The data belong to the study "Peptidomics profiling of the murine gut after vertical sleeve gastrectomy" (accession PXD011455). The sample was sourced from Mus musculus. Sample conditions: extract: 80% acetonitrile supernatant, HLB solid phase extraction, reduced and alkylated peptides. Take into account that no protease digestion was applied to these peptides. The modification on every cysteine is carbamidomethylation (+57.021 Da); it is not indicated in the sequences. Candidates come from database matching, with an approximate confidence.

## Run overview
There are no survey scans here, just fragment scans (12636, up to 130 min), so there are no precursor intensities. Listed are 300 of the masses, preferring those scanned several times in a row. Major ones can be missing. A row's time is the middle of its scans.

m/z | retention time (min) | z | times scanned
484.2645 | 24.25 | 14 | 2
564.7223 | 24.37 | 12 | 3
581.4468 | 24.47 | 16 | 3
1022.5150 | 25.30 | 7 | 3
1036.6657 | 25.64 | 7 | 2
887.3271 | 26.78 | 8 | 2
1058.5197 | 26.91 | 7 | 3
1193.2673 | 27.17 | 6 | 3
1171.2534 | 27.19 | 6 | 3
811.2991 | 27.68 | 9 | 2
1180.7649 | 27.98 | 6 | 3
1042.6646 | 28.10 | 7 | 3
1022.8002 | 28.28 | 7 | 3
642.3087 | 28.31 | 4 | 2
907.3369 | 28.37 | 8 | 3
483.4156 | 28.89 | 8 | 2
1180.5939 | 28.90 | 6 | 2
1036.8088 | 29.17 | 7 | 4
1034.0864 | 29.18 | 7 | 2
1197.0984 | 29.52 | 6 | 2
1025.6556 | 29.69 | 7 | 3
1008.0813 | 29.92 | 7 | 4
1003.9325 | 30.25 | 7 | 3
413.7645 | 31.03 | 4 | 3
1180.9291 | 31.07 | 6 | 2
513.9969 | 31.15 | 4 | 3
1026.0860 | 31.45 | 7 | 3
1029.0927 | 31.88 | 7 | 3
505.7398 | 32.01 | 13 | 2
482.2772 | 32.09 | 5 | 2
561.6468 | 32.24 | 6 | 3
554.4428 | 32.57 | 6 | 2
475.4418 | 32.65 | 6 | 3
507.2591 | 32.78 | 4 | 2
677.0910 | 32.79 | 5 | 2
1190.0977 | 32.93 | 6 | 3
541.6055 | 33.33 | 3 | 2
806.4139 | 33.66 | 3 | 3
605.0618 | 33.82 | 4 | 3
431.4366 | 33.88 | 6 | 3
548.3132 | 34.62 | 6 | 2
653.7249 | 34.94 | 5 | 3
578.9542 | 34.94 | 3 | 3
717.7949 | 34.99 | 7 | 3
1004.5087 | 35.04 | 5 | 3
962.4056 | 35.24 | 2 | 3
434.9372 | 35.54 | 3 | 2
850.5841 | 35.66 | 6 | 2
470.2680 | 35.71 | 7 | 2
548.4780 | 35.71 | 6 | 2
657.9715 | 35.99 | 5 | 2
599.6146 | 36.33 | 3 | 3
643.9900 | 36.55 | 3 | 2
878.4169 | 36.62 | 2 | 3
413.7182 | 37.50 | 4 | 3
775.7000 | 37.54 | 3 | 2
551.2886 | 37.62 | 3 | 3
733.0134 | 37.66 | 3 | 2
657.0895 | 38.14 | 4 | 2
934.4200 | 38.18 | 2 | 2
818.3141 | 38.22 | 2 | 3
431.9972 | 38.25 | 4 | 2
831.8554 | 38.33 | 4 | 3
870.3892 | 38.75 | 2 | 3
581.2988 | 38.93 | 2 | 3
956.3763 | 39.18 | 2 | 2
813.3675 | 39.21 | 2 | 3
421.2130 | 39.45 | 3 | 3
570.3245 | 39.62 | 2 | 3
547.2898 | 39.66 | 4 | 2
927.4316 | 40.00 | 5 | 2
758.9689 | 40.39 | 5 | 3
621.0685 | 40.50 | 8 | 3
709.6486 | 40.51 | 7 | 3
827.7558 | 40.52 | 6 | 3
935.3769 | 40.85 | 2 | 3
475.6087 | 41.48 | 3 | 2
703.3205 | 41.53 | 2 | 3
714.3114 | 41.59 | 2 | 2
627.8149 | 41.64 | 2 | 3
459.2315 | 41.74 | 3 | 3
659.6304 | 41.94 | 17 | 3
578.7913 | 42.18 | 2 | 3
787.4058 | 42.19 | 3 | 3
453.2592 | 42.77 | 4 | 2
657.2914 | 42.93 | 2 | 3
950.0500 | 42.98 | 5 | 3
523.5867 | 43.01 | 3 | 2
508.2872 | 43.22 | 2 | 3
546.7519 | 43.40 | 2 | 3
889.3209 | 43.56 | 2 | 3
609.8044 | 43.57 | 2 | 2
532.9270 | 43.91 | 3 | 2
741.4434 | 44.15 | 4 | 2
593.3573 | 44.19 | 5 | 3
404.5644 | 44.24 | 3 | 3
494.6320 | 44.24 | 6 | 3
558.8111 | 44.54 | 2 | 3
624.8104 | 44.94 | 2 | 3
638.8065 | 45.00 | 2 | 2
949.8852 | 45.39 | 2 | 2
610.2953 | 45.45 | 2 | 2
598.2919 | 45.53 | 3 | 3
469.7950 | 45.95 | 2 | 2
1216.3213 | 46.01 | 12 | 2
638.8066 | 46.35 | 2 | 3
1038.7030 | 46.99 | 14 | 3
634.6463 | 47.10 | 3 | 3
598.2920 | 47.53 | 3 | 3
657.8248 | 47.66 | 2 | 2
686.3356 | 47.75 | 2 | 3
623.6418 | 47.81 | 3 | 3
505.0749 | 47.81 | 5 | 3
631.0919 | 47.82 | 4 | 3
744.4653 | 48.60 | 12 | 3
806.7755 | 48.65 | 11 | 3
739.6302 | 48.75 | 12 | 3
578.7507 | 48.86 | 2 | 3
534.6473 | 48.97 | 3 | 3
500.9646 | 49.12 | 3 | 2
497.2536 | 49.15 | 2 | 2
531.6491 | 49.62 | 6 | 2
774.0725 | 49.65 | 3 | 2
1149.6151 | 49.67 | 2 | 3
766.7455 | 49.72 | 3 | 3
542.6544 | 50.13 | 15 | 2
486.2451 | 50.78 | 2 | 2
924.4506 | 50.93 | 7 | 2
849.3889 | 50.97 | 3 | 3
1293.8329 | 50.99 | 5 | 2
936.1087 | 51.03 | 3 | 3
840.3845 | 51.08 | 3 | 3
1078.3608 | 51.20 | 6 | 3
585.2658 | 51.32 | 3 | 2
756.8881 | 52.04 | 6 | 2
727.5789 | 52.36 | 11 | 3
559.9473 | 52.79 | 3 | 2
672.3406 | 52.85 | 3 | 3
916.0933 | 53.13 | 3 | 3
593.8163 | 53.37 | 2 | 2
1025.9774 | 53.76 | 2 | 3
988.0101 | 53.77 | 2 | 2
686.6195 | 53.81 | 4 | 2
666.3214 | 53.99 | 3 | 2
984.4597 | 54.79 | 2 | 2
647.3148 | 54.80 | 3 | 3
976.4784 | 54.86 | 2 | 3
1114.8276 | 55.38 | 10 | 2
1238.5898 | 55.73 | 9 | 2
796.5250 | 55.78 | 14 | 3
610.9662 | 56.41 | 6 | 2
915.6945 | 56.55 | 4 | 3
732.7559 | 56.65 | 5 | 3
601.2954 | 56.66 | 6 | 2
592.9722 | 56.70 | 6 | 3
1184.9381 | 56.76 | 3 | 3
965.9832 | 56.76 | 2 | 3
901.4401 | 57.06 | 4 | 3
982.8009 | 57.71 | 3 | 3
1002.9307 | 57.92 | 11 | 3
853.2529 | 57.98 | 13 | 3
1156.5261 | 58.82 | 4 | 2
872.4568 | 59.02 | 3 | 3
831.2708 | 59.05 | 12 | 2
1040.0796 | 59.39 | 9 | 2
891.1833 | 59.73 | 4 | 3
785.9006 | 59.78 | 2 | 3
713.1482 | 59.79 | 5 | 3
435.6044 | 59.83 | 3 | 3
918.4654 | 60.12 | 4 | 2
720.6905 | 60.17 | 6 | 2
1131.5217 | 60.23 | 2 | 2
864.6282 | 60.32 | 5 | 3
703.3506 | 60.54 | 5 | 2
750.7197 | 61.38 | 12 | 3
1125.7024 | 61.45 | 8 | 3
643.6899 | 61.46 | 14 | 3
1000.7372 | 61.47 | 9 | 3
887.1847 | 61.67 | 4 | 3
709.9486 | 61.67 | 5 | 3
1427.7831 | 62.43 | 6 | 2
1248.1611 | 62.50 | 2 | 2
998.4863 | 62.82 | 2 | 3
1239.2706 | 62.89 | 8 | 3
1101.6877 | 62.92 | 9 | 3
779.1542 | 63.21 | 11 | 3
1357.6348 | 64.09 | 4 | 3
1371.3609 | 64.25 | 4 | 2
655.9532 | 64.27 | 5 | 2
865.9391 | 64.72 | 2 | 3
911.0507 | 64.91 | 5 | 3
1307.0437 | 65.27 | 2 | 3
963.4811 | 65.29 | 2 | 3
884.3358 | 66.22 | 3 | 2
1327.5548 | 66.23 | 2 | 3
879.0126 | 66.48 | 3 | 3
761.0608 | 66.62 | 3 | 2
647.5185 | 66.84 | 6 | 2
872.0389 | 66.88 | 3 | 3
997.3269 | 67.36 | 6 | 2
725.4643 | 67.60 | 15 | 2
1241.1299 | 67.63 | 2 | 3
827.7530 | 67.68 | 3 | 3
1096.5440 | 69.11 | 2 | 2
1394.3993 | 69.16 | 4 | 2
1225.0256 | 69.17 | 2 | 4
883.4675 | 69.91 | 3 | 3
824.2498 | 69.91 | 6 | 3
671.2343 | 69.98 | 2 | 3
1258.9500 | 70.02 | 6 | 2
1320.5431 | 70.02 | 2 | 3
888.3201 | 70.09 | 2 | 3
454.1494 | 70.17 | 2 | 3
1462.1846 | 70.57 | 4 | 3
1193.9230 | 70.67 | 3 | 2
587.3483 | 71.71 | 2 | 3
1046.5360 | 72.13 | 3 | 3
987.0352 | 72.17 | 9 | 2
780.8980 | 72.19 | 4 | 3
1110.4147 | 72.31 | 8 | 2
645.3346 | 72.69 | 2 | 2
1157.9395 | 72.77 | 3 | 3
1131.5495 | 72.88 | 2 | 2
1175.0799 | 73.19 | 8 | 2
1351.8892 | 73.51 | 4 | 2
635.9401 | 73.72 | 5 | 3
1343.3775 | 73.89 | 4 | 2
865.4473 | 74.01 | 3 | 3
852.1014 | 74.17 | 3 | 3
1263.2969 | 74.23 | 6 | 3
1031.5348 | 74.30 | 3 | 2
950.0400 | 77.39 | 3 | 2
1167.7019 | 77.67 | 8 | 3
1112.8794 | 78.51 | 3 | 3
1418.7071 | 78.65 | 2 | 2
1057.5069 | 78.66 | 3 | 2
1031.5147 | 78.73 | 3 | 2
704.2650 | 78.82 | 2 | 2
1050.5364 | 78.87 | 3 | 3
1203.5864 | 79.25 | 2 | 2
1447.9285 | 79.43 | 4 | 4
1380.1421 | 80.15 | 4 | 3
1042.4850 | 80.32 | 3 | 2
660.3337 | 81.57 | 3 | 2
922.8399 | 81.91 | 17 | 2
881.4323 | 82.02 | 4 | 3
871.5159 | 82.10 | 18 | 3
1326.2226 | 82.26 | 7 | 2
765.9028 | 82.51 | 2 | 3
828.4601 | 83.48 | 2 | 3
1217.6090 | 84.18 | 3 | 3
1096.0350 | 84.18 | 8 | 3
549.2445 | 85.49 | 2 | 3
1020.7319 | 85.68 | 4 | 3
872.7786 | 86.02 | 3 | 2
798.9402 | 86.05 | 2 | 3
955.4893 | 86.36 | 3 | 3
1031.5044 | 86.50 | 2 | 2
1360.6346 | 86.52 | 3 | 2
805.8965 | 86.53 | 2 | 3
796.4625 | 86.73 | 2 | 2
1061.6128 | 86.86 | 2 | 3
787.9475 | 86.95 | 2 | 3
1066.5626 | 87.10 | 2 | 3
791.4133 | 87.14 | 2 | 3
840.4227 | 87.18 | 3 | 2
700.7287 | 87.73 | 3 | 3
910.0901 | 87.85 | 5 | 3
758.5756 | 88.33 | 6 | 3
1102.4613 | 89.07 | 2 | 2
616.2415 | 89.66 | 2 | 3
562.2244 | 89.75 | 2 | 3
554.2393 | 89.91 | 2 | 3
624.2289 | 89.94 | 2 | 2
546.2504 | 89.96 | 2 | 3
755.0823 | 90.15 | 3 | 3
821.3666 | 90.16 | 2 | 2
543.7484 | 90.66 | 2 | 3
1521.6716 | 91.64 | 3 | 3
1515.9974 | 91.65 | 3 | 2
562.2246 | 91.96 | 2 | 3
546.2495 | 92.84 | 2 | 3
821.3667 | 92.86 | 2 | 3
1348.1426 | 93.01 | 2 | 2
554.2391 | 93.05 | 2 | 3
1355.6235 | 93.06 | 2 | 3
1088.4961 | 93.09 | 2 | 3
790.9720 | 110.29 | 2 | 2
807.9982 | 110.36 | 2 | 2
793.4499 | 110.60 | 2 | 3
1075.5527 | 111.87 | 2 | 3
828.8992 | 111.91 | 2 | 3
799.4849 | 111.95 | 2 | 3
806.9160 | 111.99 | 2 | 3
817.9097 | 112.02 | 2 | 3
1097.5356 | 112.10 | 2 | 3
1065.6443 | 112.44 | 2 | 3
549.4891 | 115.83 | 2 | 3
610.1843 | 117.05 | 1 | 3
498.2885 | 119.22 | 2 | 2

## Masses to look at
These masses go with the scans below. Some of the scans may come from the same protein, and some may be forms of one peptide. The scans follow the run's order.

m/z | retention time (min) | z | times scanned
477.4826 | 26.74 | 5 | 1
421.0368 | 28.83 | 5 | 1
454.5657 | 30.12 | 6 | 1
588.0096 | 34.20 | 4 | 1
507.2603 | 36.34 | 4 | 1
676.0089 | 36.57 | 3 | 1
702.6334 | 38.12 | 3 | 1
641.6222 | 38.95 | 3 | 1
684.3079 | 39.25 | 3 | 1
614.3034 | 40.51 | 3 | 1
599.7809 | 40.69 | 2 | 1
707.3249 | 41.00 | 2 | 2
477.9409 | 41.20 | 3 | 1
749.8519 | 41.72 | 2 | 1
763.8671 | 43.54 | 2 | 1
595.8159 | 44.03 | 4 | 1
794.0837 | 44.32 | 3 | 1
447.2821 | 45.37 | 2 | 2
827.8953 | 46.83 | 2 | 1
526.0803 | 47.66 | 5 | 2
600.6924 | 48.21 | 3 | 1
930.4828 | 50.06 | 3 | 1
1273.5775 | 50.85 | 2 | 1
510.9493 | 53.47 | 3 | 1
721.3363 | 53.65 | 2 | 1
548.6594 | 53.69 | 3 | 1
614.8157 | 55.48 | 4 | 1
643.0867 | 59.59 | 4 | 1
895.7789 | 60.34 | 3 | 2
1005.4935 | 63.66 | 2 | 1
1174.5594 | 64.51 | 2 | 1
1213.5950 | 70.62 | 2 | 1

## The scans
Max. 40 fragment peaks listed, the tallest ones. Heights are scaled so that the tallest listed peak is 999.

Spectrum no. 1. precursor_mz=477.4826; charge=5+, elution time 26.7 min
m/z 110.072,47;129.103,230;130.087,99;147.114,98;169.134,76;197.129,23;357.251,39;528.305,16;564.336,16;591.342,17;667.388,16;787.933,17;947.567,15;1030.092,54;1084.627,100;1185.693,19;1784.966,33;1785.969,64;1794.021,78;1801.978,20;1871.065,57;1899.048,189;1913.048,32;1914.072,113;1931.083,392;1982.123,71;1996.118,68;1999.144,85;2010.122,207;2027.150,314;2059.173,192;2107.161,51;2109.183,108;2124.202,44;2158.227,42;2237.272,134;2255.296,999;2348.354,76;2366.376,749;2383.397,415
Interpreted peaks: y1 147.114, y3 357.251, y8 947.567, y9 1084.627, y10 1185.693, y17 1794.021, y18 1931.083, y19 2059.173, y19++ 1030.092, y20 2158.227, y21 2255.296, b18 1914.072, b19 2027.150, b20 2124.202, b21 2237.272, y1-H2O 129.103, y1-NH3 130.087, y18-H2O 1913.048, b19-NH3 2010.122, b20-NH3 2107.161, a19 1999.144, prec 2383.397, internal PV-CO 169.134, internal PV 197.129, immonium H 110.072
Rank 1: KPVKHGRPGIGATHSSRFIPLK 0.99
From: Small ribosomal subunit protein uS19 (Rps15, P62843)

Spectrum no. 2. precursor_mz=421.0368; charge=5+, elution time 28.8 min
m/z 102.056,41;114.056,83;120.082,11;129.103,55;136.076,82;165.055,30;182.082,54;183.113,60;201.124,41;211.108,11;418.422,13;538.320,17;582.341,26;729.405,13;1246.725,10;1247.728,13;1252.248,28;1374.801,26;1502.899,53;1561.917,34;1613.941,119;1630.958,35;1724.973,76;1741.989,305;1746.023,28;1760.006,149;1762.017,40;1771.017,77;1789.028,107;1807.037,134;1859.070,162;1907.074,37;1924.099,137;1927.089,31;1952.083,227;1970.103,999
Interpreted peaks: y1 182.082, y10 1374.801, y11 1502.899, y12 1630.958, y13 1760.006, y14 1859.070, b1 114.056, y12-NH3 1613.941, y13-H2O 1741.989, y15-H2O 1970.103, immonium E 102.056, immonium F 120.082, immonium Y 136.076
Rank 1: [Acetyl]-AEVEQKKKRTFRKFTY 0.99
From: Small ribosomal subunit protein uS19 (Rps15, P62843)

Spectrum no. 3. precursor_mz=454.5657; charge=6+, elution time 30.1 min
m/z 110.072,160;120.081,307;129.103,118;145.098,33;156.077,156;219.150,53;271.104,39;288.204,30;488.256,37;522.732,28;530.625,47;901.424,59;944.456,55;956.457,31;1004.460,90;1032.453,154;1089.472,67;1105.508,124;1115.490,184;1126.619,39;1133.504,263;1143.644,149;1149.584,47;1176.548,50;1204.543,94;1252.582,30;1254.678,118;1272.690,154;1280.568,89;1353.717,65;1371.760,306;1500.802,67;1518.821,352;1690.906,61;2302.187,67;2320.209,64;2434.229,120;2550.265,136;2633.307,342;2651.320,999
Interpreted peaks: y1 156.077, y2 271.104, y9 1143.644, y10 1272.690, y11 1371.760, y12 1518.821, y13+++ 530.625, y14 1690.906, y19 2320.209, y21 2550.265, y22 2651.320, b8 901.424, b9 1032.453, b10 1133.504, b11 1204.543, y9-NH3 1126.619, y10-H2O 1254.678, y12-H2O 1500.802, y19-H2O 2302.187, y22-H2O 2633.307, b10-H2O 1115.490, b21-H2O 2434.229, a2 145.098, a9 1004.460, a10 1105.508, a11 1176.548, immonium H 110.072, immonium F 120.081
Rank 1: ATDDRREGMTAFVEKRKANFKDH 0.99
From: Enoyl-CoA hydratase, mitochondrial (Echs1, Q8BH95)

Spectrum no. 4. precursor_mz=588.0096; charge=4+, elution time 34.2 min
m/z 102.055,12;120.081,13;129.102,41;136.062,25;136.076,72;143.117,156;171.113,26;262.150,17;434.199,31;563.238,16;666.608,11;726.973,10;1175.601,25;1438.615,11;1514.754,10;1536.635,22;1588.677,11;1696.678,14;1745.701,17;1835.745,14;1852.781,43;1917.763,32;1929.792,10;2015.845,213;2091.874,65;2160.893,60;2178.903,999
Interpreted peaks: y2 262.150, y4 434.199, y5 563.238, y14 1696.678, y15 1852.781, y16 2015.845, y17 2178.903, y17+++ 726.973, b2 171.113, y15-NH3 1835.745, y17-H2O 2160.893, a2 143.117, immonium E 102.055, immonium Y 136.076
Rank 1: GIYYRCPCERGLTCEGDRS 0.90
From: Colipase (Clps, Q9CQC2)

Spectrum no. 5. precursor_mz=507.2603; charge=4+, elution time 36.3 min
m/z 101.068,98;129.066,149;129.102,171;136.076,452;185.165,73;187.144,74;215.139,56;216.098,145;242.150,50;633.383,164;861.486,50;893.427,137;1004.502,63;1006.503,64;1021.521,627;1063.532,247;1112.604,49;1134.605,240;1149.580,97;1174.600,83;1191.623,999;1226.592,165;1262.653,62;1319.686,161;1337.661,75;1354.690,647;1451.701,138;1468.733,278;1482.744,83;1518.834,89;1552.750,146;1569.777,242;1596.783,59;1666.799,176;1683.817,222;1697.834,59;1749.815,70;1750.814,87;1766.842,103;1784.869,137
Interpreted peaks: y5 633.383, y7 861.486, y8 1021.521, y9 1134.605, y10 1191.623, y11 1354.690, y12 1468.733, y13 1569.777, y14 1683.817, y15 1784.869, b2 129.066, b3 242.150, y1-H2O 129.102, y8-NH3 1004.502, y10-NH3 1174.600, y11-NH3 1337.661, y12-NH3 1451.701, y13-NH3 1552.750, y14-NH3 1666.799, y15-H2O 1766.842, internal IT-CO 187.144, internal IT 215.139, internal TN 216.098, immonium Y 136.076
Rank 1: GAITNTNYGICLDSRRSK 0.99
From: Colipase (Clps, Q9CQC2)

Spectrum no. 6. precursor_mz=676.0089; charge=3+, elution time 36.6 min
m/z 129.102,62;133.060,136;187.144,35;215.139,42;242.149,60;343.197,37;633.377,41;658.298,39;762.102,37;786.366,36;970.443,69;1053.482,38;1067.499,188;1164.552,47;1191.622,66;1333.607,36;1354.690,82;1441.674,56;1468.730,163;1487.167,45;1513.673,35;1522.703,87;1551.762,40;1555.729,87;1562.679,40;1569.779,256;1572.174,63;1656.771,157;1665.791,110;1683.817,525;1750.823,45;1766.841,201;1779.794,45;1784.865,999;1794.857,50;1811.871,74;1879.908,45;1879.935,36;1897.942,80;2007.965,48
Same neutral mass as scan 5, at another charge and at about the same time. Recurring here: scan 5's b3, y5, y10, y11, y12, y13, y14 and y15.
Interpreted peaks: y5 633.377, y10 1191.622, y11 1354.690, y12 1468.730, y13 1569.779, y14 1683.817, y15 1784.865, y16 1897.942, b3 242.149, b4 343.197, b17 1879.908, y1-H2O 129.102, y13-H2O 1551.762, y15-H2O 1766.841, y16-H2O 1879.935, internal IT-CO 187.144, internal IT 215.139
Rank 1: GAITNTNYGICLDSRRSK 0.99
From: Colipase (Clps, Q9CQC2)

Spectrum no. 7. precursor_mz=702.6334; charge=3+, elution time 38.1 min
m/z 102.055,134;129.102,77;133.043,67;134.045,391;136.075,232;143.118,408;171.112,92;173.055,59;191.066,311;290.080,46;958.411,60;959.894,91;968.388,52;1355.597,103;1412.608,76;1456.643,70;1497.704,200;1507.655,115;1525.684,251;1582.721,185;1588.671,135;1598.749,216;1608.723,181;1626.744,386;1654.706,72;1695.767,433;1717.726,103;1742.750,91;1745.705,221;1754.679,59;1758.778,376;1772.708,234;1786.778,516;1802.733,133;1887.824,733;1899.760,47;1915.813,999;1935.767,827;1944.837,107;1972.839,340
Relative to scan 4, this peptide measures about 243.13 Da lighter. The peaks in common include that scan's b2. Moved by the same mass: scan 4's y4 to 191.066 (y2 here), y16 to 1772.708 (y14 here), y17 to 1935.767 (y15 here).
Interpreted peaks: y1 134.045, y2 191.066, y14 1772.708, y15 1935.767, y15++ 968.388, b2 171.112, b10 1355.597, b11 1412.608, b12 1525.684, b13 1626.744, b14 1786.778, b15 1915.813, b15++ 958.411, b16 1972.839, y2-H2O 173.055, b13-H2O 1608.723, a2 143.118, a12 1497.704, a13 1598.749, a14 1758.778, a15 1887.824, a16 1944.837, internal CE 290.080, immonium E 102.055, immonium C(cam) 133.043, immonium Y 136.075
Rank 1: GIYYRCPCERGLTCEGD 0.99
From: Colipase (Clps, Q9CQC2)

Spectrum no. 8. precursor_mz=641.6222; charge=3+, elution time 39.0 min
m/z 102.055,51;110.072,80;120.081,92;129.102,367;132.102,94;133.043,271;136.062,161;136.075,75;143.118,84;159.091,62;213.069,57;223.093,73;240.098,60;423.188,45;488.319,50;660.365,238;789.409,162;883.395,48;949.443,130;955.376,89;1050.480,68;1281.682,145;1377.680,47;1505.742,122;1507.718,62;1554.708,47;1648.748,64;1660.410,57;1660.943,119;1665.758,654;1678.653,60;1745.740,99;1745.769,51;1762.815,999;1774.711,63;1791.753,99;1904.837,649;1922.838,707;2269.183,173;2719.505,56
Interpreted peaks: y1 132.102, y4 488.319, y6 660.365, y7 789.409, y8 949.443, y9 1050.480, y13 1505.742, y14 1665.758, y15 1762.815, b14 1678.653, b15 1791.753, y14-NH3 1648.748, y15-NH3 1745.769, b15-NH3 1774.711, a1 133.043, prec 1922.838, immonium E 102.055
Rank 1: CPCERGLTCEGDRSII 0.99
From: Colipase (Clps, Q9CQC2)

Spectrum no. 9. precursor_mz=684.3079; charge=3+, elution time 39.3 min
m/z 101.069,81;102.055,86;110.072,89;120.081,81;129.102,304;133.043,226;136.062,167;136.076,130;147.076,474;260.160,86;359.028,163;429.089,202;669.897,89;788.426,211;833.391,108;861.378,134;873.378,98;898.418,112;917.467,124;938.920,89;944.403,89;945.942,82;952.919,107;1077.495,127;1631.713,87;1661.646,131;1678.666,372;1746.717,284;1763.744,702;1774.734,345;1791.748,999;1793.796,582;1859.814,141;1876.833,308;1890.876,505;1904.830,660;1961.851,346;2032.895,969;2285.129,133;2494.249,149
Compared with scan 8, the neutral mass is about 128.06 Da heavier. The peaks in common include that scan's b14 and b15. Moved by the same mass: that scan's y1 to 260.160 (y3 here), y6 to 788.426 (y8 here), y7 to 917.467 (y9 here), y8 to 1077.495 (y10 here), y15 to 1890.876 (y17 here).
Interpreted peaks: y2 147.076, y3 260.160, y8 788.426, y9 917.467, y10 1077.495, y17 1890.876, y17++ 945.942, b7 873.378, b14 1678.666, b15 1791.748, b16 1904.830, b16++ 952.919, b17 1961.851, b14-NH3 1661.646, b15-NH3 1774.734, b16-NH3++ 944.403, a1 133.043, a16 1876.833, immonium E 102.055
Rank 1: CPCERGLTCEGDRSIIGA 0.99
From: Colipase (Clps, Q9CQC2)

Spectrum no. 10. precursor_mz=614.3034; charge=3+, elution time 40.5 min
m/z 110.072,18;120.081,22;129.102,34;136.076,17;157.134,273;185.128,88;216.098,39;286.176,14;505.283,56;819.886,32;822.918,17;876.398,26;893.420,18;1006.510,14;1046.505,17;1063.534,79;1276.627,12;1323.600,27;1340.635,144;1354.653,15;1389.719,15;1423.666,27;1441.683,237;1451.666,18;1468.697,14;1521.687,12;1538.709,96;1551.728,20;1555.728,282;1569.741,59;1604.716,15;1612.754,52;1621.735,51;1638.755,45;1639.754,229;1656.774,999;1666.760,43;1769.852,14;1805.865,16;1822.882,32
Interpreted peaks: y4 505.283, y7 893.420, y8 1006.510, y9 1063.534, y11 1340.635, y12 1441.683, y13 1555.728, y14 1656.774, y15 1769.852, b2 185.128, b3 286.176, y7-NH3 876.398, y9-NH3 1046.505, y11-NH3 1323.600, y13-NH3 1538.709, y14-H2O 1638.755, y14-NH3 1639.754, y14-H2O++ 819.886, a2 157.134, internal TN 216.098, immonium Y 136.076
Rank 1: AITNTNYGICLDSRRS 0.99
From: Colipase (Clps, Q9CQC2)

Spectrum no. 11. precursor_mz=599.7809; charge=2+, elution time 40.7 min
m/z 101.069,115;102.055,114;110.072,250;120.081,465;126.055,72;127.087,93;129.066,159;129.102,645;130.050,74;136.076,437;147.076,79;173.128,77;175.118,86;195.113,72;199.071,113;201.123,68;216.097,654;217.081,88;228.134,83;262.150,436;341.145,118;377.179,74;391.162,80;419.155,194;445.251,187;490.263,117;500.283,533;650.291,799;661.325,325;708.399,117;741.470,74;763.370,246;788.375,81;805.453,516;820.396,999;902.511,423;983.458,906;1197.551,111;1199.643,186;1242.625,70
Interpreted peaks: y1 175.118, y2 262.150, y3 377.179, y4 490.263, y5 650.291, y6 763.370, y7 820.396, y8 983.458, b2 216.097, b2-NH3 199.071, b4-NH3 419.155, immonium Y 136.076
Rank 1: TNYGICLDSR 0.99
From: Colipase (Clps, Q9CQC2)

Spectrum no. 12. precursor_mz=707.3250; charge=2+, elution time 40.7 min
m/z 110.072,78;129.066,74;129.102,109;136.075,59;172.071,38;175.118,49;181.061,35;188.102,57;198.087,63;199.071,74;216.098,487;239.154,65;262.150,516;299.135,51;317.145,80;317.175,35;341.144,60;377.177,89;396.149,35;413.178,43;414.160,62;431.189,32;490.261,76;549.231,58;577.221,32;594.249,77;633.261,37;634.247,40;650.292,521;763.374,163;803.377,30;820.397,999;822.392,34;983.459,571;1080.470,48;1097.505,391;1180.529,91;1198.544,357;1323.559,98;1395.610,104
Against scan 11, the neutral mass is about 215.09 Da heavier. Shared peaks include that scan's y1, y2, y3, y4, y5, y6, y7 and y8.
Interpreted peaks: y1 175.118, y2 262.150, y3 377.177, y4 490.261, y5 650.292, y6 763.374, y7 820.397, y8 983.459, y9 1097.505, y10 1198.544, b2 216.098, b3 317.145, b4 431.189, b5 594.249, y7-NH3 803.377, y9-NH3 1080.470, y10-H2O 1180.529, b2-H2O 198.087, b2-NH3 199.071, b3-H2O 299.135, b4-H2O 413.178, b4-NH3 414.160, b5-NH3 577.221, b6-H2O 633.261, b6-NH3 634.247, a2 188.102, immonium Y 136.075
Rank 1: TNTNYGICLDSR 0.99
From: Colipase (Clps, Q9CQC2)

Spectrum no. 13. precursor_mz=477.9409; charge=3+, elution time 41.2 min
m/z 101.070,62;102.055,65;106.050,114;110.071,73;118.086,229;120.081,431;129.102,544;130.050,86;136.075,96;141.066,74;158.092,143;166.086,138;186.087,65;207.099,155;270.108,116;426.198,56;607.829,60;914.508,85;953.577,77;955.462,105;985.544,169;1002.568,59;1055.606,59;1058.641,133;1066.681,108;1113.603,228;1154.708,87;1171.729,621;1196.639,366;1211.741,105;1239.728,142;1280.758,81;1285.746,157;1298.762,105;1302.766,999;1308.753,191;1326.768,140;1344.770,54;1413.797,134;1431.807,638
Interpreted peaks: y1 106.050, y9 1058.641, y10 1171.729, y11 1302.766, b1 130.050, b8 1055.606, b10 1239.728, b11 1326.768, y10-NH3 1154.708, y11-NH3 1285.746, b11-H2O 1308.753, a1 102.055, a10 1211.741, prec 1431.807, immonium Q 101.070
Rank 1: [Acetyl]-SMLRLQKRLASS 0.85
From: Large ribosomal subunit protein eL19 (Rpl19, P84099)

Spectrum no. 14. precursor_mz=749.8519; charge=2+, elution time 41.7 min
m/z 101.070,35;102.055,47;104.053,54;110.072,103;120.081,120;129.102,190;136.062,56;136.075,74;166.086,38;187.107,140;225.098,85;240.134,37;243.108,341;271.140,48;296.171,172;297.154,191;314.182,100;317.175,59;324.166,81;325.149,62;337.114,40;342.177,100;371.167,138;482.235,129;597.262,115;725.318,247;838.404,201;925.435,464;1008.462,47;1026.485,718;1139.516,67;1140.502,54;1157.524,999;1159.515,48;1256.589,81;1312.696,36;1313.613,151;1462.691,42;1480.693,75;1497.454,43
Interpreted peaks: y4 482.235, y5 597.262, y6 725.318, y7 838.404, y8 925.435, y9 1026.485, y10 1157.524, y11 1256.589, y12 1313.613, b3 243.108, b4 342.177, y10-H2O 1139.516, y10-NH3 1140.502, b3-H2O 225.098, b4-H2O 324.166, b4-NH3 325.149, a4 314.182, internal NGV 271.140, immonium Q 101.070, immonium M 104.053, immonium Y 136.075
Rank 1: ANGVMTSIQDRYGS 0.99
From: ADP-ribosylation factor GTPase-activating protein 3 (Arfgap3, Q9D8S3)

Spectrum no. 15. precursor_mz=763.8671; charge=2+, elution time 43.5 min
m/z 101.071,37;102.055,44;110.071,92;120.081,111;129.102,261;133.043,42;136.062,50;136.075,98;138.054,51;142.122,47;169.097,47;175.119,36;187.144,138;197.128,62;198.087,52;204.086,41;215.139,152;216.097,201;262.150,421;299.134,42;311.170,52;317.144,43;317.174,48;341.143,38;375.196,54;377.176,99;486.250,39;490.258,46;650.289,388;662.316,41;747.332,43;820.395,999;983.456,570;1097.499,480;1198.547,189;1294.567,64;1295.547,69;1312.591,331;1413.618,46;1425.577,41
Relative to scan 12, this peptide measures about 113.08 Da heavier. Recurring here: that scan's y2, y3, y4, y5, y7, y8, y9 and y10.
Interpreted peaks: y1 175.119, y2 262.150, y3 377.176, y4 490.258, y5 650.289, y7 820.395, y8 983.456, y9 1097.499, y10 1198.547, y11 1312.591, b2 215.139, y11-H2O 1294.567, b2-H2O 197.128, b3-H2O 311.170, b7-NH3 747.332, a2 187.144, internal TN-H2O 198.087, internal TN 216.097, internal TNT-H2O 299.134, internal TNT 317.144, immonium C(cam) 133.043, immonium Y 136.075
Rank 1: ITNTNYGICLDSR 0.99
From: Colipase (Clps, Q9CQC2)

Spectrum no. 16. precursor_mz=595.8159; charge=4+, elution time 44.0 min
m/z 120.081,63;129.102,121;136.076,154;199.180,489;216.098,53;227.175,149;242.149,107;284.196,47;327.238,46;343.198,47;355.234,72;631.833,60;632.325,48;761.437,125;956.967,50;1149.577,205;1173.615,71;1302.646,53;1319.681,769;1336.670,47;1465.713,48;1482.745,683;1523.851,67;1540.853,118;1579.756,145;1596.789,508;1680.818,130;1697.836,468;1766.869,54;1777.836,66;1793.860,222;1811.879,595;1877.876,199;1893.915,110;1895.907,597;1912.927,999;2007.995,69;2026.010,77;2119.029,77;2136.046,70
Interpreted peaks: y6 761.437, y9 1149.577, y10++ 631.833, y11 1319.681, y12 1482.745, y13 1596.789, y14 1697.836, y15 1811.879, y16 1912.927, y16++ 956.967, y17 2026.010, b2 227.175, b3 284.196, b4 355.234, y11-NH3 1302.646, y12-NH3 1465.713, y13-NH3 1579.756, y14-NH3 1680.818, y15-H2O 1793.860, y16-NH3 1895.907, y17-H2O 2007.995, y19-H2O 2136.046, a2 199.180, a4 327.238, internal TN 216.098, internal IGA 242.149, internal GAIT 343.198, immonium Y 136.076
Rank 1: IIGAITNTNYGICLDSRRSKQ 0.99
From: Colipase (Clps, Q9CQC2)

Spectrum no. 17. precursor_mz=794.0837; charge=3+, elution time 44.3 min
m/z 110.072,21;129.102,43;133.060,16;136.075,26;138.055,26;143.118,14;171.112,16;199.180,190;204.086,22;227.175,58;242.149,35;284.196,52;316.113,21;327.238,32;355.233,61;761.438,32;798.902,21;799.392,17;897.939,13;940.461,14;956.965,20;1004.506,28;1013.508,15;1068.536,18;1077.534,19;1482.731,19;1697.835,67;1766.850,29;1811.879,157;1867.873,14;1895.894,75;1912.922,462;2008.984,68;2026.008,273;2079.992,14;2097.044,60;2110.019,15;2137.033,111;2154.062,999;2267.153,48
Same neutral mass as scan 16, at another charge and at about the same time. Shared peaks include scan 16's b3, b4, y6, y14, y15, y16, y16++ and y17.
Interpreted peaks: y6 761.438, y13++ 798.902, y14 1697.835, y15 1811.879, y16 1912.922, y16++ 956.965, y17 2026.008, y17++ 1013.508, y18 2097.044, y19 2154.062, y19++ 1077.534, y20 2267.153, b2 227.175, b3 284.196, b4 355.233, y16-NH3 1895.894, y17-NH3 2008.984, y17-H2O++ 1004.506, y19-NH3 2137.033, y19-H2O++ 1068.536, a2 199.180, a4 327.238, internal IG-CO 143.118, internal IG 171.112, internal IGA 242.149, immonium Y 136.075
Rank 1: IIGAITNTNYGICLDSRRSKQ 0.99
From: Colipase (Clps, Q9CQC2)

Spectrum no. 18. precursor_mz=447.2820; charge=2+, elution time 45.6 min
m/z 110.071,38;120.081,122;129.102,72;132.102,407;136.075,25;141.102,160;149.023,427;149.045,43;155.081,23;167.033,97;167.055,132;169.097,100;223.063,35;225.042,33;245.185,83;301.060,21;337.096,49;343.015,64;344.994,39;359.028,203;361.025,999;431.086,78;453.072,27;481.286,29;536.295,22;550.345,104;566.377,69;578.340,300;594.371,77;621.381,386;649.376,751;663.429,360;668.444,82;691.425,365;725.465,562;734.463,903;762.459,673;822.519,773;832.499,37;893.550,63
Interpreted peaks: y1 132.102, y2 245.185, y6 668.444, y7 725.465, y8 822.519, b2 169.097, b6 536.295, b7 649.376, b8 762.459, a2 141.102, a7 621.381, a8 734.463, prec 893.550, internal PG 155.081, internal PGPRGL 578.340
Rank 1: APGPRGLII 0.98
From: Colipase (Clps, Q9CQC2)

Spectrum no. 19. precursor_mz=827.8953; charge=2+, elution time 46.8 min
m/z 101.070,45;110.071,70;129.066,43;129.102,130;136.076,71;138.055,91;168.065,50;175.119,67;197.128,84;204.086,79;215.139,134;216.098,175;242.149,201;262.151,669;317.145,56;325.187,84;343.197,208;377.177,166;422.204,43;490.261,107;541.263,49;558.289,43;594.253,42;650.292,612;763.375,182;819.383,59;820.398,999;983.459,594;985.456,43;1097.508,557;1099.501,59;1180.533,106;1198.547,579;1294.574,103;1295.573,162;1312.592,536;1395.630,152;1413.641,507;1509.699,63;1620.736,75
Compared with scan 15, the neutral mass is about 128.06 Da heavier. Shared peaks include that scan's y3, y4, y5, y7, y8, y9, y10 and y11. Shifted by that mass: that scan's b2 to 343.197 (b4 here).
Interpreted peaks: y1 175.119, y2 262.151, y3 377.177, y4 490.261, y5 650.292, y6 763.375, y7 820.398, y8 983.459, y9 1097.508, y10 1198.547, y11 1312.592, y12 1413.641, b2 129.066, b3 242.149, b4 343.197, b6 558.289, y10-H2O 1180.533, y11-H2O 1294.574, y11-NH3 1295.573, y12-H2O 1395.630, y13-NH3 1509.699, b4-H2O 325.187, b6-NH3 541.263, a2 101.070, prec-NH3++ 819.383, internal IT-H2O 197.128, internal IT 215.139, internal TN 216.098, internal TNT 317.145, immonium Y 136.076
Rank 1: GAITNTNYGICLDSR 0.99
From: Colipase (Clps, Q9CQC2)

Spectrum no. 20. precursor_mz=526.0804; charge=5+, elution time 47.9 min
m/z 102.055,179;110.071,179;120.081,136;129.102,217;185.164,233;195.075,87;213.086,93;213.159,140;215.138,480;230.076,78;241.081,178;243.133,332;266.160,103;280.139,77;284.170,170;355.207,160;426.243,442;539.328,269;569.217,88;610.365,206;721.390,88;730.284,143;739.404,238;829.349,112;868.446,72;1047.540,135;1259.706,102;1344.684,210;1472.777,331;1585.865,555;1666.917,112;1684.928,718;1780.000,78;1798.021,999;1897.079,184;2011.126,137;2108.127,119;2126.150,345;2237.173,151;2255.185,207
Interpreted peaks: y2 284.170, y3 355.207, y4 426.243, y5 539.328, y6 610.365, y7 739.404, y8 868.446, y12 1344.684, y13 1472.777, y14 1585.865, y15 1684.928, y16 1798.021, y17 1897.079, y18 2011.126, y19 2126.150, y20 2255.185, b2 243.133, b6 730.284, b7 829.349, y1-H2O 129.102, y2-H2O 266.160, y7-H2O 721.390, y15-H2O 1666.917, y16-H2O 1780.000, y19-H2O 2108.127, y20-H2O 2237.173, a2 215.138, internal VL-CO 185.164, internal VL 213.159, internal DN 230.076, internal AAH 280.139, immonium E 102.055, immonium H 110.071, immonium F 120.081
Rank 1: LEEEDNVLVLKKSNFEEALAAHK 0.99
From: Protein disulfide-isomerase (P4hb, P09103)

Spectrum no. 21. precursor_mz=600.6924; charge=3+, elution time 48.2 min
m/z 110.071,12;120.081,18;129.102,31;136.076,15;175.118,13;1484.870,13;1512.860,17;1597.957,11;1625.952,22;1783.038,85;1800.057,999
Interpreted peaks: y1 175.118, b13 1512.860, b14 1625.952, a13 1484.870, a14 1597.957, prec 1800.057
Rank 1: [Acetyl]-SMLRLQKRLASSVLR 0.60
From: Large ribosomal subunit protein eL19 (Rpl19, P84099), if the peptide is right

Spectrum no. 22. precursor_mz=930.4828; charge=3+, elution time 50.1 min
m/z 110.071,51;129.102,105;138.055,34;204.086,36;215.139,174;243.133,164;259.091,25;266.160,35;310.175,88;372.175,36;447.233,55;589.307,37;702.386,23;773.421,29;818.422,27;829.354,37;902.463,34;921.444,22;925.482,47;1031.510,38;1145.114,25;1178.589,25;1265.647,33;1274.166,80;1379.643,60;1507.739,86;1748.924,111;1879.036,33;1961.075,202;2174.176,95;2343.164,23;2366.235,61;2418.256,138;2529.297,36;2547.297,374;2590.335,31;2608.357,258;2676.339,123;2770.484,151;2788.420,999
Compared with scan 20, the neutral mass is about 163.06 Da heavier. The peaks in common include scan 20's b2 and b7. Shifted by that mass: scan 20's y2 to 447.233 (y3 here), y4 to 589.307 (y5 here), y5 to 702.386 (y6 here), y6 to 773.421 (y7 here), y7 to 902.463 (y8 here).
Interpreted peaks: y2 310.175, y3 447.233, y5 589.307, y6 702.386, y7 773.421, y8 902.463, y9 1031.510, y10 1178.589, y12 1379.643, y13 1507.739, y14++ 818.422, y15 1748.924, y17 1961.075, y19 2174.176, y20++ 1145.114, y21 2418.256, y22 2547.297, y22++ 1274.166, y23 2676.339, b2 243.133, b3 372.175, b7 829.354, b21 2343.164, b23 2608.357, y22-H2O 2529.297, b11-NH3 1265.647, b23-H2O 2590.335, a2 215.139, internal EE 259.091, internal HK 266.160, immonium H 110.071
Rank 1: LEEEDNVLVLKKSNFEEALAAHKY 0.99
From: Protein disulfide-isomerase (P4hb, P09103)

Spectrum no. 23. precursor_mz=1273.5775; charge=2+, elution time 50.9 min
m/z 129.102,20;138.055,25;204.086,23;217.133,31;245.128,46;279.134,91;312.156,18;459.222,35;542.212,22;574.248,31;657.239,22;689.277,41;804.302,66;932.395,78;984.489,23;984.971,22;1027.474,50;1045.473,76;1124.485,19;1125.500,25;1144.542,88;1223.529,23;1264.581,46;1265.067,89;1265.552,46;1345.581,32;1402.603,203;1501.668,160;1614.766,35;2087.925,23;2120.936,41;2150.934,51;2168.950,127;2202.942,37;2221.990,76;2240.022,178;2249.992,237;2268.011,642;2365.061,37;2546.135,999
Interpreted peaks: y2 279.134, y9 1125.500, y11 1345.581, y12 1402.603, y13 1501.668, y14 1614.766, y18 2087.925, y19 2202.942, b2 245.128, b4 459.222, b5 574.248, b6 689.277, b7 804.302, b8 932.395, b9 1045.473, b10 1144.542, b19 2168.950, b20 2268.011, b21 2365.061, b9-H2O 1027.474, b19-H2O 2150.934, b20-H2O 2249.992, a2 217.133, a20 2240.022, prec-H2O++ 1264.581, prec-NH3++ 1265.067, prec 2546.135, internal PVD 312.156
Rank 1: FPVDDDDKIVGGYTCRENSVPY 0.99
From: Trypsin-4 (Try4, Q9R0T7)

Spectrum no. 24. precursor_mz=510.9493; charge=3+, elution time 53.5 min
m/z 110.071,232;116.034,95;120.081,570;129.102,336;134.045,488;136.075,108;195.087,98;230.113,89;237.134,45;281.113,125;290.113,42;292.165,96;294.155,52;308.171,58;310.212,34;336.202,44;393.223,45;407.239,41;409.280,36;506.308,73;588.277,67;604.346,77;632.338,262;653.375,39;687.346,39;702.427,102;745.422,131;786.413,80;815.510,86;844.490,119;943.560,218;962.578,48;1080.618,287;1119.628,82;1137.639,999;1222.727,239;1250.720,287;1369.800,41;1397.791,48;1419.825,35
Interpreted peaks: y1 134.045, y2 281.113, y5 588.277, y6 687.346, y7 786.413, b6 632.338, b7 745.422, b8 844.490, b9 943.560, b10 1080.618, b11 1137.639, b12 1250.720, b13 1397.791, y1-H2O 116.034, b3-H2O 290.113, b11-H2O 1119.628, a6 604.346, a12 1222.727, a13 1369.800, internal HG 195.087, internal VH 237.134, internal YK 292.165, internal VHG 294.155, internal HGL 308.171, internal PVI 310.212, internal VVH 336.202, internal VVHG 393.223, internal VHGL 407.239, internal PVIV 409.280, immonium H 110.071, immonium F 120.081, immonium Y 136.075
Rank 1: GSYKPVIVVHGLFD 0.99
From: Lysosomal thioesterase PPT2 (Ppt2, O35448)

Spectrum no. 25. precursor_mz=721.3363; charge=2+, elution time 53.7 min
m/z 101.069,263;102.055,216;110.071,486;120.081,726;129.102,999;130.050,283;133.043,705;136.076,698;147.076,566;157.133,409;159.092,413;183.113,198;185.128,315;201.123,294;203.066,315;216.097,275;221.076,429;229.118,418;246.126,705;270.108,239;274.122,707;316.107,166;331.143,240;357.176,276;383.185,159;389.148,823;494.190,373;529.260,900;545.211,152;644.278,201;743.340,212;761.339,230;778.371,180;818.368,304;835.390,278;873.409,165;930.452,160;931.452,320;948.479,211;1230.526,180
Interpreted peaks: y2 221.076, y4 494.190, b2 185.128, b7 778.371, b8 835.390, b9 948.479, y2-H2O 203.066, b7-NH3 761.339, b8-NH3 818.368, b9-NH3 931.452, a2 157.133, internal GIC 331.143, internal CLD 389.148, immonium C(cam) 133.043, immonium Y 136.076
Rank 1: AITNTNYGICLDS 0.90
From: Colipase (Clps, Q9CQC2)

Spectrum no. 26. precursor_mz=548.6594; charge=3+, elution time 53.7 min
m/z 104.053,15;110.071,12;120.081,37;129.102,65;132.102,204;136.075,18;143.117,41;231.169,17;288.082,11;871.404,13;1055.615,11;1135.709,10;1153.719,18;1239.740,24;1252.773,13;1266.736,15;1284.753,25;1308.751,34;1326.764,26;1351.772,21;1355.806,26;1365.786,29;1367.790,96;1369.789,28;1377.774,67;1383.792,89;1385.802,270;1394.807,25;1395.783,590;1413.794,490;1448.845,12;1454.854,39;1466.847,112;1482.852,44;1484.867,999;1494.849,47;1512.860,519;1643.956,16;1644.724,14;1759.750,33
Relative to scan 13, the neutral mass is about 212.16 Da heavier. The peaks in common include that scan's b8, b10 and b11.
Interpreted peaks: y1 132.102, y2 231.169, b8 1055.615, b10 1239.740, b11 1326.764, b12 1413.794, b13 1512.860, y11-H2O 1252.773, b11-H2O 1308.751, b12-H2O 1395.783, b13-H2O 1494.849, a12 1385.802, a13 1484.867, prec 1643.956, immonium M 104.053
Rank 1: [Acetyl]-SMLRLQKRLASSVL 0.90
From: Large ribosomal subunit protein eL19 (Rpl19, P84099)

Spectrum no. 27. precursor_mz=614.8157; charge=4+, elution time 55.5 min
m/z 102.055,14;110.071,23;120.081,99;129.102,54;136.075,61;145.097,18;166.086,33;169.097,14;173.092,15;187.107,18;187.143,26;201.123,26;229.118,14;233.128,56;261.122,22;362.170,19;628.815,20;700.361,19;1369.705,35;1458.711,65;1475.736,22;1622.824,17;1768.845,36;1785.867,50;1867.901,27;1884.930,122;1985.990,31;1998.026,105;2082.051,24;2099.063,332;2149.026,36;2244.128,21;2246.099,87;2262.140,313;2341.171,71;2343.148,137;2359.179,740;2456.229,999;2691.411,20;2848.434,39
Interpreted peaks: y12 1475.736, y14 1785.867, y15 1884.930, y16 1998.026, y17 2099.063, y17+++ 700.361, y18 2262.140, y19 2359.179, y12-NH3 1458.711, y14-NH3 1768.845, y15-NH3 1867.901, y17-NH3 2082.051, y18-H2O 2244.128, y19-H2O 2341.171, prec 2456.229, internal PY-CO 233.128, internal PY 261.122, internal PYT 362.170, immonium E 102.055, immonium F 120.081, immonium Y 136.075
Rank 1: PPYTIVYFPVRGRCEAMRML 0.90
From: Glutathione S-transferase P 1 (Gstp1, P19157)

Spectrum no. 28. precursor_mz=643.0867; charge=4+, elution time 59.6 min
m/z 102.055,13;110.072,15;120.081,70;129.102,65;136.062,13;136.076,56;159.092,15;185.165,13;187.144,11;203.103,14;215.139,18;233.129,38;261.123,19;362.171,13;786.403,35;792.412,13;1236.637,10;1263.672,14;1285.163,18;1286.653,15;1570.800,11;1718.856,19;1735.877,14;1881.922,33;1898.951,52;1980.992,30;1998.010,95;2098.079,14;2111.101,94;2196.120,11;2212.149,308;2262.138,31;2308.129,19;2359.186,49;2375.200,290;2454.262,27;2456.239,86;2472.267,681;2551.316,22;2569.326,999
Against scan 27, the neutral mass is about 113.08 Da heavier. Shifted by that mass: that scan's y14 to 1898.951 (y15 here), y15 to 1998.010 (y16 here), y16 to 2111.101 (y17 here), y17 to 2212.149 (y18 here), y18 to 2375.200 (y19 here).
Interpreted peaks: y14 1735.877, y15 1898.951, y16 1998.010, y17 2111.101, y18 2212.149, y19 2375.200, y19+++ 792.412, y20 2472.267, y20++ 1236.637, y13-H2O 1570.800, y13-NH3++ 786.403, y14-NH3 1718.856, y15-NH3 1881.922, y16-NH3 1980.992, y20-H2O 2454.262, b19-NH3 2308.129, prec++ 1285.163, prec 2569.326, internal TI-CO 187.144, internal TI 215.139, internal PY-CO 233.129, internal PY 261.123, internal PYT 362.171, immonium E 102.055, immonium F 120.081, immonium Y 136.076
Rank 1: PPYTIVYFPVRGRCEAMRMLL 0.90
From: Glutathione S-transferase P 1 (Gstp1, P19157)

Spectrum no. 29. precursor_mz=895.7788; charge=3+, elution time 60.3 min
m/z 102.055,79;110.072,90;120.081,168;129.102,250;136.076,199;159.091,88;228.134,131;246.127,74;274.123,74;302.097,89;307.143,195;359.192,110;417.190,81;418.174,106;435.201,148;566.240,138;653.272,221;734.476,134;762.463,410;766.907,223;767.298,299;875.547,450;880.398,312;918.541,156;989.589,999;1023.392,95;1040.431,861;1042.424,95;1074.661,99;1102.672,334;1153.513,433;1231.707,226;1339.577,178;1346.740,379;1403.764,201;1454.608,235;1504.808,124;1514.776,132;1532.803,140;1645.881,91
Interpreted peaks: y2 307.143, y3 435.201, y4 566.240, y5 653.272, y7 880.398, y8 1040.431, y9 1153.513, y11 1339.577, y12 1454.608, b8 762.463, b9 875.547, b10 989.589, b11 1102.672, b12 1231.707, b13 1346.740, b14 1403.764, b15 1532.803, b15++ 766.907, b16 1645.881, y1-H2O 129.102, y3-H2O 417.190, y3-NH3 418.174, y8-NH3 1023.392, b15-H2O 1514.776, a15 1504.808, internal IN 228.134, internal IC-CO 246.127, internal IC 274.123, internal EDG 302.097, immonium E 102.055
Rank 1: APGPRGLIINLEDGEICLNSMQCK 0.99
From: Colipase (Clps, Q9CQC2)

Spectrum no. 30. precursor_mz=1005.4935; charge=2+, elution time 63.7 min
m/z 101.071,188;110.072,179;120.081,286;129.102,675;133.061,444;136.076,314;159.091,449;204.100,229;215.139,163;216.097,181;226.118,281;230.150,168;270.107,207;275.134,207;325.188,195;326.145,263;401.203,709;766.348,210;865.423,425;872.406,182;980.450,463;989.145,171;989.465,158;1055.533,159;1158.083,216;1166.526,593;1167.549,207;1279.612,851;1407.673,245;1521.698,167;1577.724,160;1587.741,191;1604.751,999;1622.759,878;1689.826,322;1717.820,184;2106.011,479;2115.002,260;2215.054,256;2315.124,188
Interpreted peaks: y1 133.061, y2 204.100, y3 275.134, b2 230.150, b6 766.348, b7 865.423, b8 980.450, b9 1166.526, b10 1279.612, b11 1407.673, b13 1622.759, b13-H2O 1604.751, b14-H2O 1717.820, internal TI 215.139, internal NT 216.097, immonium Q 101.071, immonium Y 136.076, immonium W 159.091
Rank 1: TKVCNYVDWIQNTIAAN 0.98
From: Trypsin-4 (Try4, Q9R0T7)

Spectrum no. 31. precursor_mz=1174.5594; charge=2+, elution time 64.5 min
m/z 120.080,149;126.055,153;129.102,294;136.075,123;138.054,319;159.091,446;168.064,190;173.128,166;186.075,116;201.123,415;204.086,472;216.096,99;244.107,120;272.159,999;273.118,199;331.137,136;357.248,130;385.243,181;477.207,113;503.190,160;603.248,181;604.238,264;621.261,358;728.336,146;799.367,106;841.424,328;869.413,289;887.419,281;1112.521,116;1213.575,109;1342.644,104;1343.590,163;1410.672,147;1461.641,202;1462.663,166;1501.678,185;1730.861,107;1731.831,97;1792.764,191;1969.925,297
Interpreted peaks: y4 477.207, y6 621.261, b2 201.123, b3 272.159, b4 385.243, b9 887.419, b12 1112.521, b13 1213.575, b15 1501.678, y2-H2O 216.096, y3-H2O 273.118, y6-H2O 603.248, y6-NH3 604.238, b9-H2O 869.413, a2 173.128, a4 357.248, internal GW 244.107, internal SGW 331.137, internal PSSCA 503.190, immonium W 159.091
Rank 1: TVALPSSCAPAGTQCLISGWGNT 0.90
From: Trypsin-4 (Try4, Q9R0T7) (or a close relative)

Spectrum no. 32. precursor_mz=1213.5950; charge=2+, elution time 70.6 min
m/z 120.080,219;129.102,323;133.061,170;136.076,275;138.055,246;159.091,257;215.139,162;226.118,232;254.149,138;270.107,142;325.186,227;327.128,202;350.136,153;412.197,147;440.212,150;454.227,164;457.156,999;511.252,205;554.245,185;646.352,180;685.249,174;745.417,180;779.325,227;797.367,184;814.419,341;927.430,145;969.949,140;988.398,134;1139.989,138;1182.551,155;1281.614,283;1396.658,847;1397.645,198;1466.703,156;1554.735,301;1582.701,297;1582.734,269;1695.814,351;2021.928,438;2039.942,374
Relative to scan 30, this peptide measures about 416.20 Da heavier. Recurring here: that scan's y1. Shifted by that mass: that scan's b2 to 646.352 (b6 here), b6 to 1182.551 (b10 here), b7 to 1281.614 (b11 here), b8 to 1396.658 (b12 here), b9 to 1582.734 (b13 here).
Interpreted peaks: y1 133.061, b3 254.149, b6 646.352, b7 745.417, b10 1182.551, b11 1281.614, b12 1396.658, b13 1582.734, b14 1695.814, b17-NH3 2021.928, a13 1554.735, immonium Y 136.076, immonium W 159.091
Rank 1: PGVYTKVCNYVDWIQNTIAAN 0.90
From: Trypsin-4 (Try4, Q9R0T7)

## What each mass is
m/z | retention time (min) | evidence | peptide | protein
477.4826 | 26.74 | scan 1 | KPVKHGRPGIGATHSSRFIPLK | Rps15
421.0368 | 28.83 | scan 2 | [Acetyl]-AEVEQKKKRTFRKFTY | Rps15
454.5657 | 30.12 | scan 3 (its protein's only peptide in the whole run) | ATDDRREGMTAFVEKRKANFKDH | Echs1 (rests on one peptide)
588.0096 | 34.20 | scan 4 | GIYYRCPCERGLTCEGDRS | Clps
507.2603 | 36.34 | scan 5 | GAITNTNYGICLDSRRSK | Clps
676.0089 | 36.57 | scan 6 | GAITNTNYGICLDSRRSK | Clps
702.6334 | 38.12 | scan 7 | GIYYRCPCERGLTCEGD | Clps
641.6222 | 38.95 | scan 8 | CPCERGLTCEGDRSII | Clps
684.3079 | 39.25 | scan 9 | CPCERGLTCEGDRSIIGA | Clps
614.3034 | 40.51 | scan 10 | AITNTNYGICLDSRRS | Clps
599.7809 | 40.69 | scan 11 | TNYGICLDSR | Clps
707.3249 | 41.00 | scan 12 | TNTNYGICLDSR | Clps
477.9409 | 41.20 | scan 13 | [Acetyl]-SMLRLQKRLASS | Rpl19
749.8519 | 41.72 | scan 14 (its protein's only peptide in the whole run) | ANGVMTSIQDRYGS | Arfgap3 (rests on one peptide)
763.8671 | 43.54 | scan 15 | ITNTNYGICLDSR | Clps
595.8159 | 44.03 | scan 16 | IIGAITNTNYGICLDSRRSKQ | Clps
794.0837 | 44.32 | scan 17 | IIGAITNTNYGICLDSRRSKQ | Clps
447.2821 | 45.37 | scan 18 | APGPRGLII | Clps
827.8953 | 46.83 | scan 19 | GAITNTNYGICLDSR | Clps
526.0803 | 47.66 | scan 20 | LEEEDNVLVLKKSNFEEALAAHK | P4hb
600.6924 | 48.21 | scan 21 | [Acetyl]-SMLRLQKRLASSVLR (uncertain) | Rpl19, if the peptide is right
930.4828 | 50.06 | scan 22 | LEEEDNVLVLKKSNFEEALAAHKY | P4hb
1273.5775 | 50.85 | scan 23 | FPVDDDDKIVGGYTCRENSVPY | Try4
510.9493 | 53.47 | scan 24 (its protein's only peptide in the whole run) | GSYKPVIVVHGLFD | Ppt2 (rests on one peptide)
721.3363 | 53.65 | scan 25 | AITNTNYGICLDS | Clps
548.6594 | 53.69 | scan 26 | [Acetyl]-SMLRLQKRLASSVL | Rpl19
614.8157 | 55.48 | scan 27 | PPYTIVYFPVRGRCEAMRML | Gstp1
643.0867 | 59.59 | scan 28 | PPYTIVYFPVRGRCEAMRMLL | Gstp1
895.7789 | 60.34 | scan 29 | APGPRGLIINLEDGEICLNSMQCK | Clps
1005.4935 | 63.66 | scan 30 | TKVCNYVDWIQNTIAAN | Try4
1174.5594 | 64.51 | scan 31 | TVALPSSCAPAGTQCLISGWGNT | Try4 (or a close relative)
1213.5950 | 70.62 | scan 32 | PGVYTKVCNYVDWIQNTIAAN | Try4

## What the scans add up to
- Scans 1 and 2: 2 peptides of Small ribosomal subunit protein uS19 (Rps15, P62843). These scans cover residues 2-17 and 124-145 of its 145 residues.
- Scans 4, 5, 6, 7, 8, 9, 10, 11, 12, 15, 16, 17, 18, 19, 25 and 29: 14 peptides of Colipase (Clps, Q9CQC2). These scans cover residues 19-42 and 74-113 of its 113 residues.
- Scans 13 and 26: 2 peptides of Large ribosomal subunit protein eL19 (Rpl19, P84099). These scans cover residues 2-15 of its 196 residues. Scan 21 may belong here too.
- Scans 20 and 22: 2 peptides of Protein disulfide-isomerase (P4hb, P09103). These scans cover residues 22-45 of its 509 residues.
- Scans 23, 30, 31 and 32: 4 peptides of Trypsin-4 (Try4, Q9R0T7). These scans cover residues 16-37, 125-147 and 226-246 of its 246 residues. 1 of the peptides could also come from a close relative.
- Scans 27 and 28: 2 peptides of Glutathione S-transferase P 1 (Gstp1, P19157). These scans cover residues 2-22 of its 210 residues.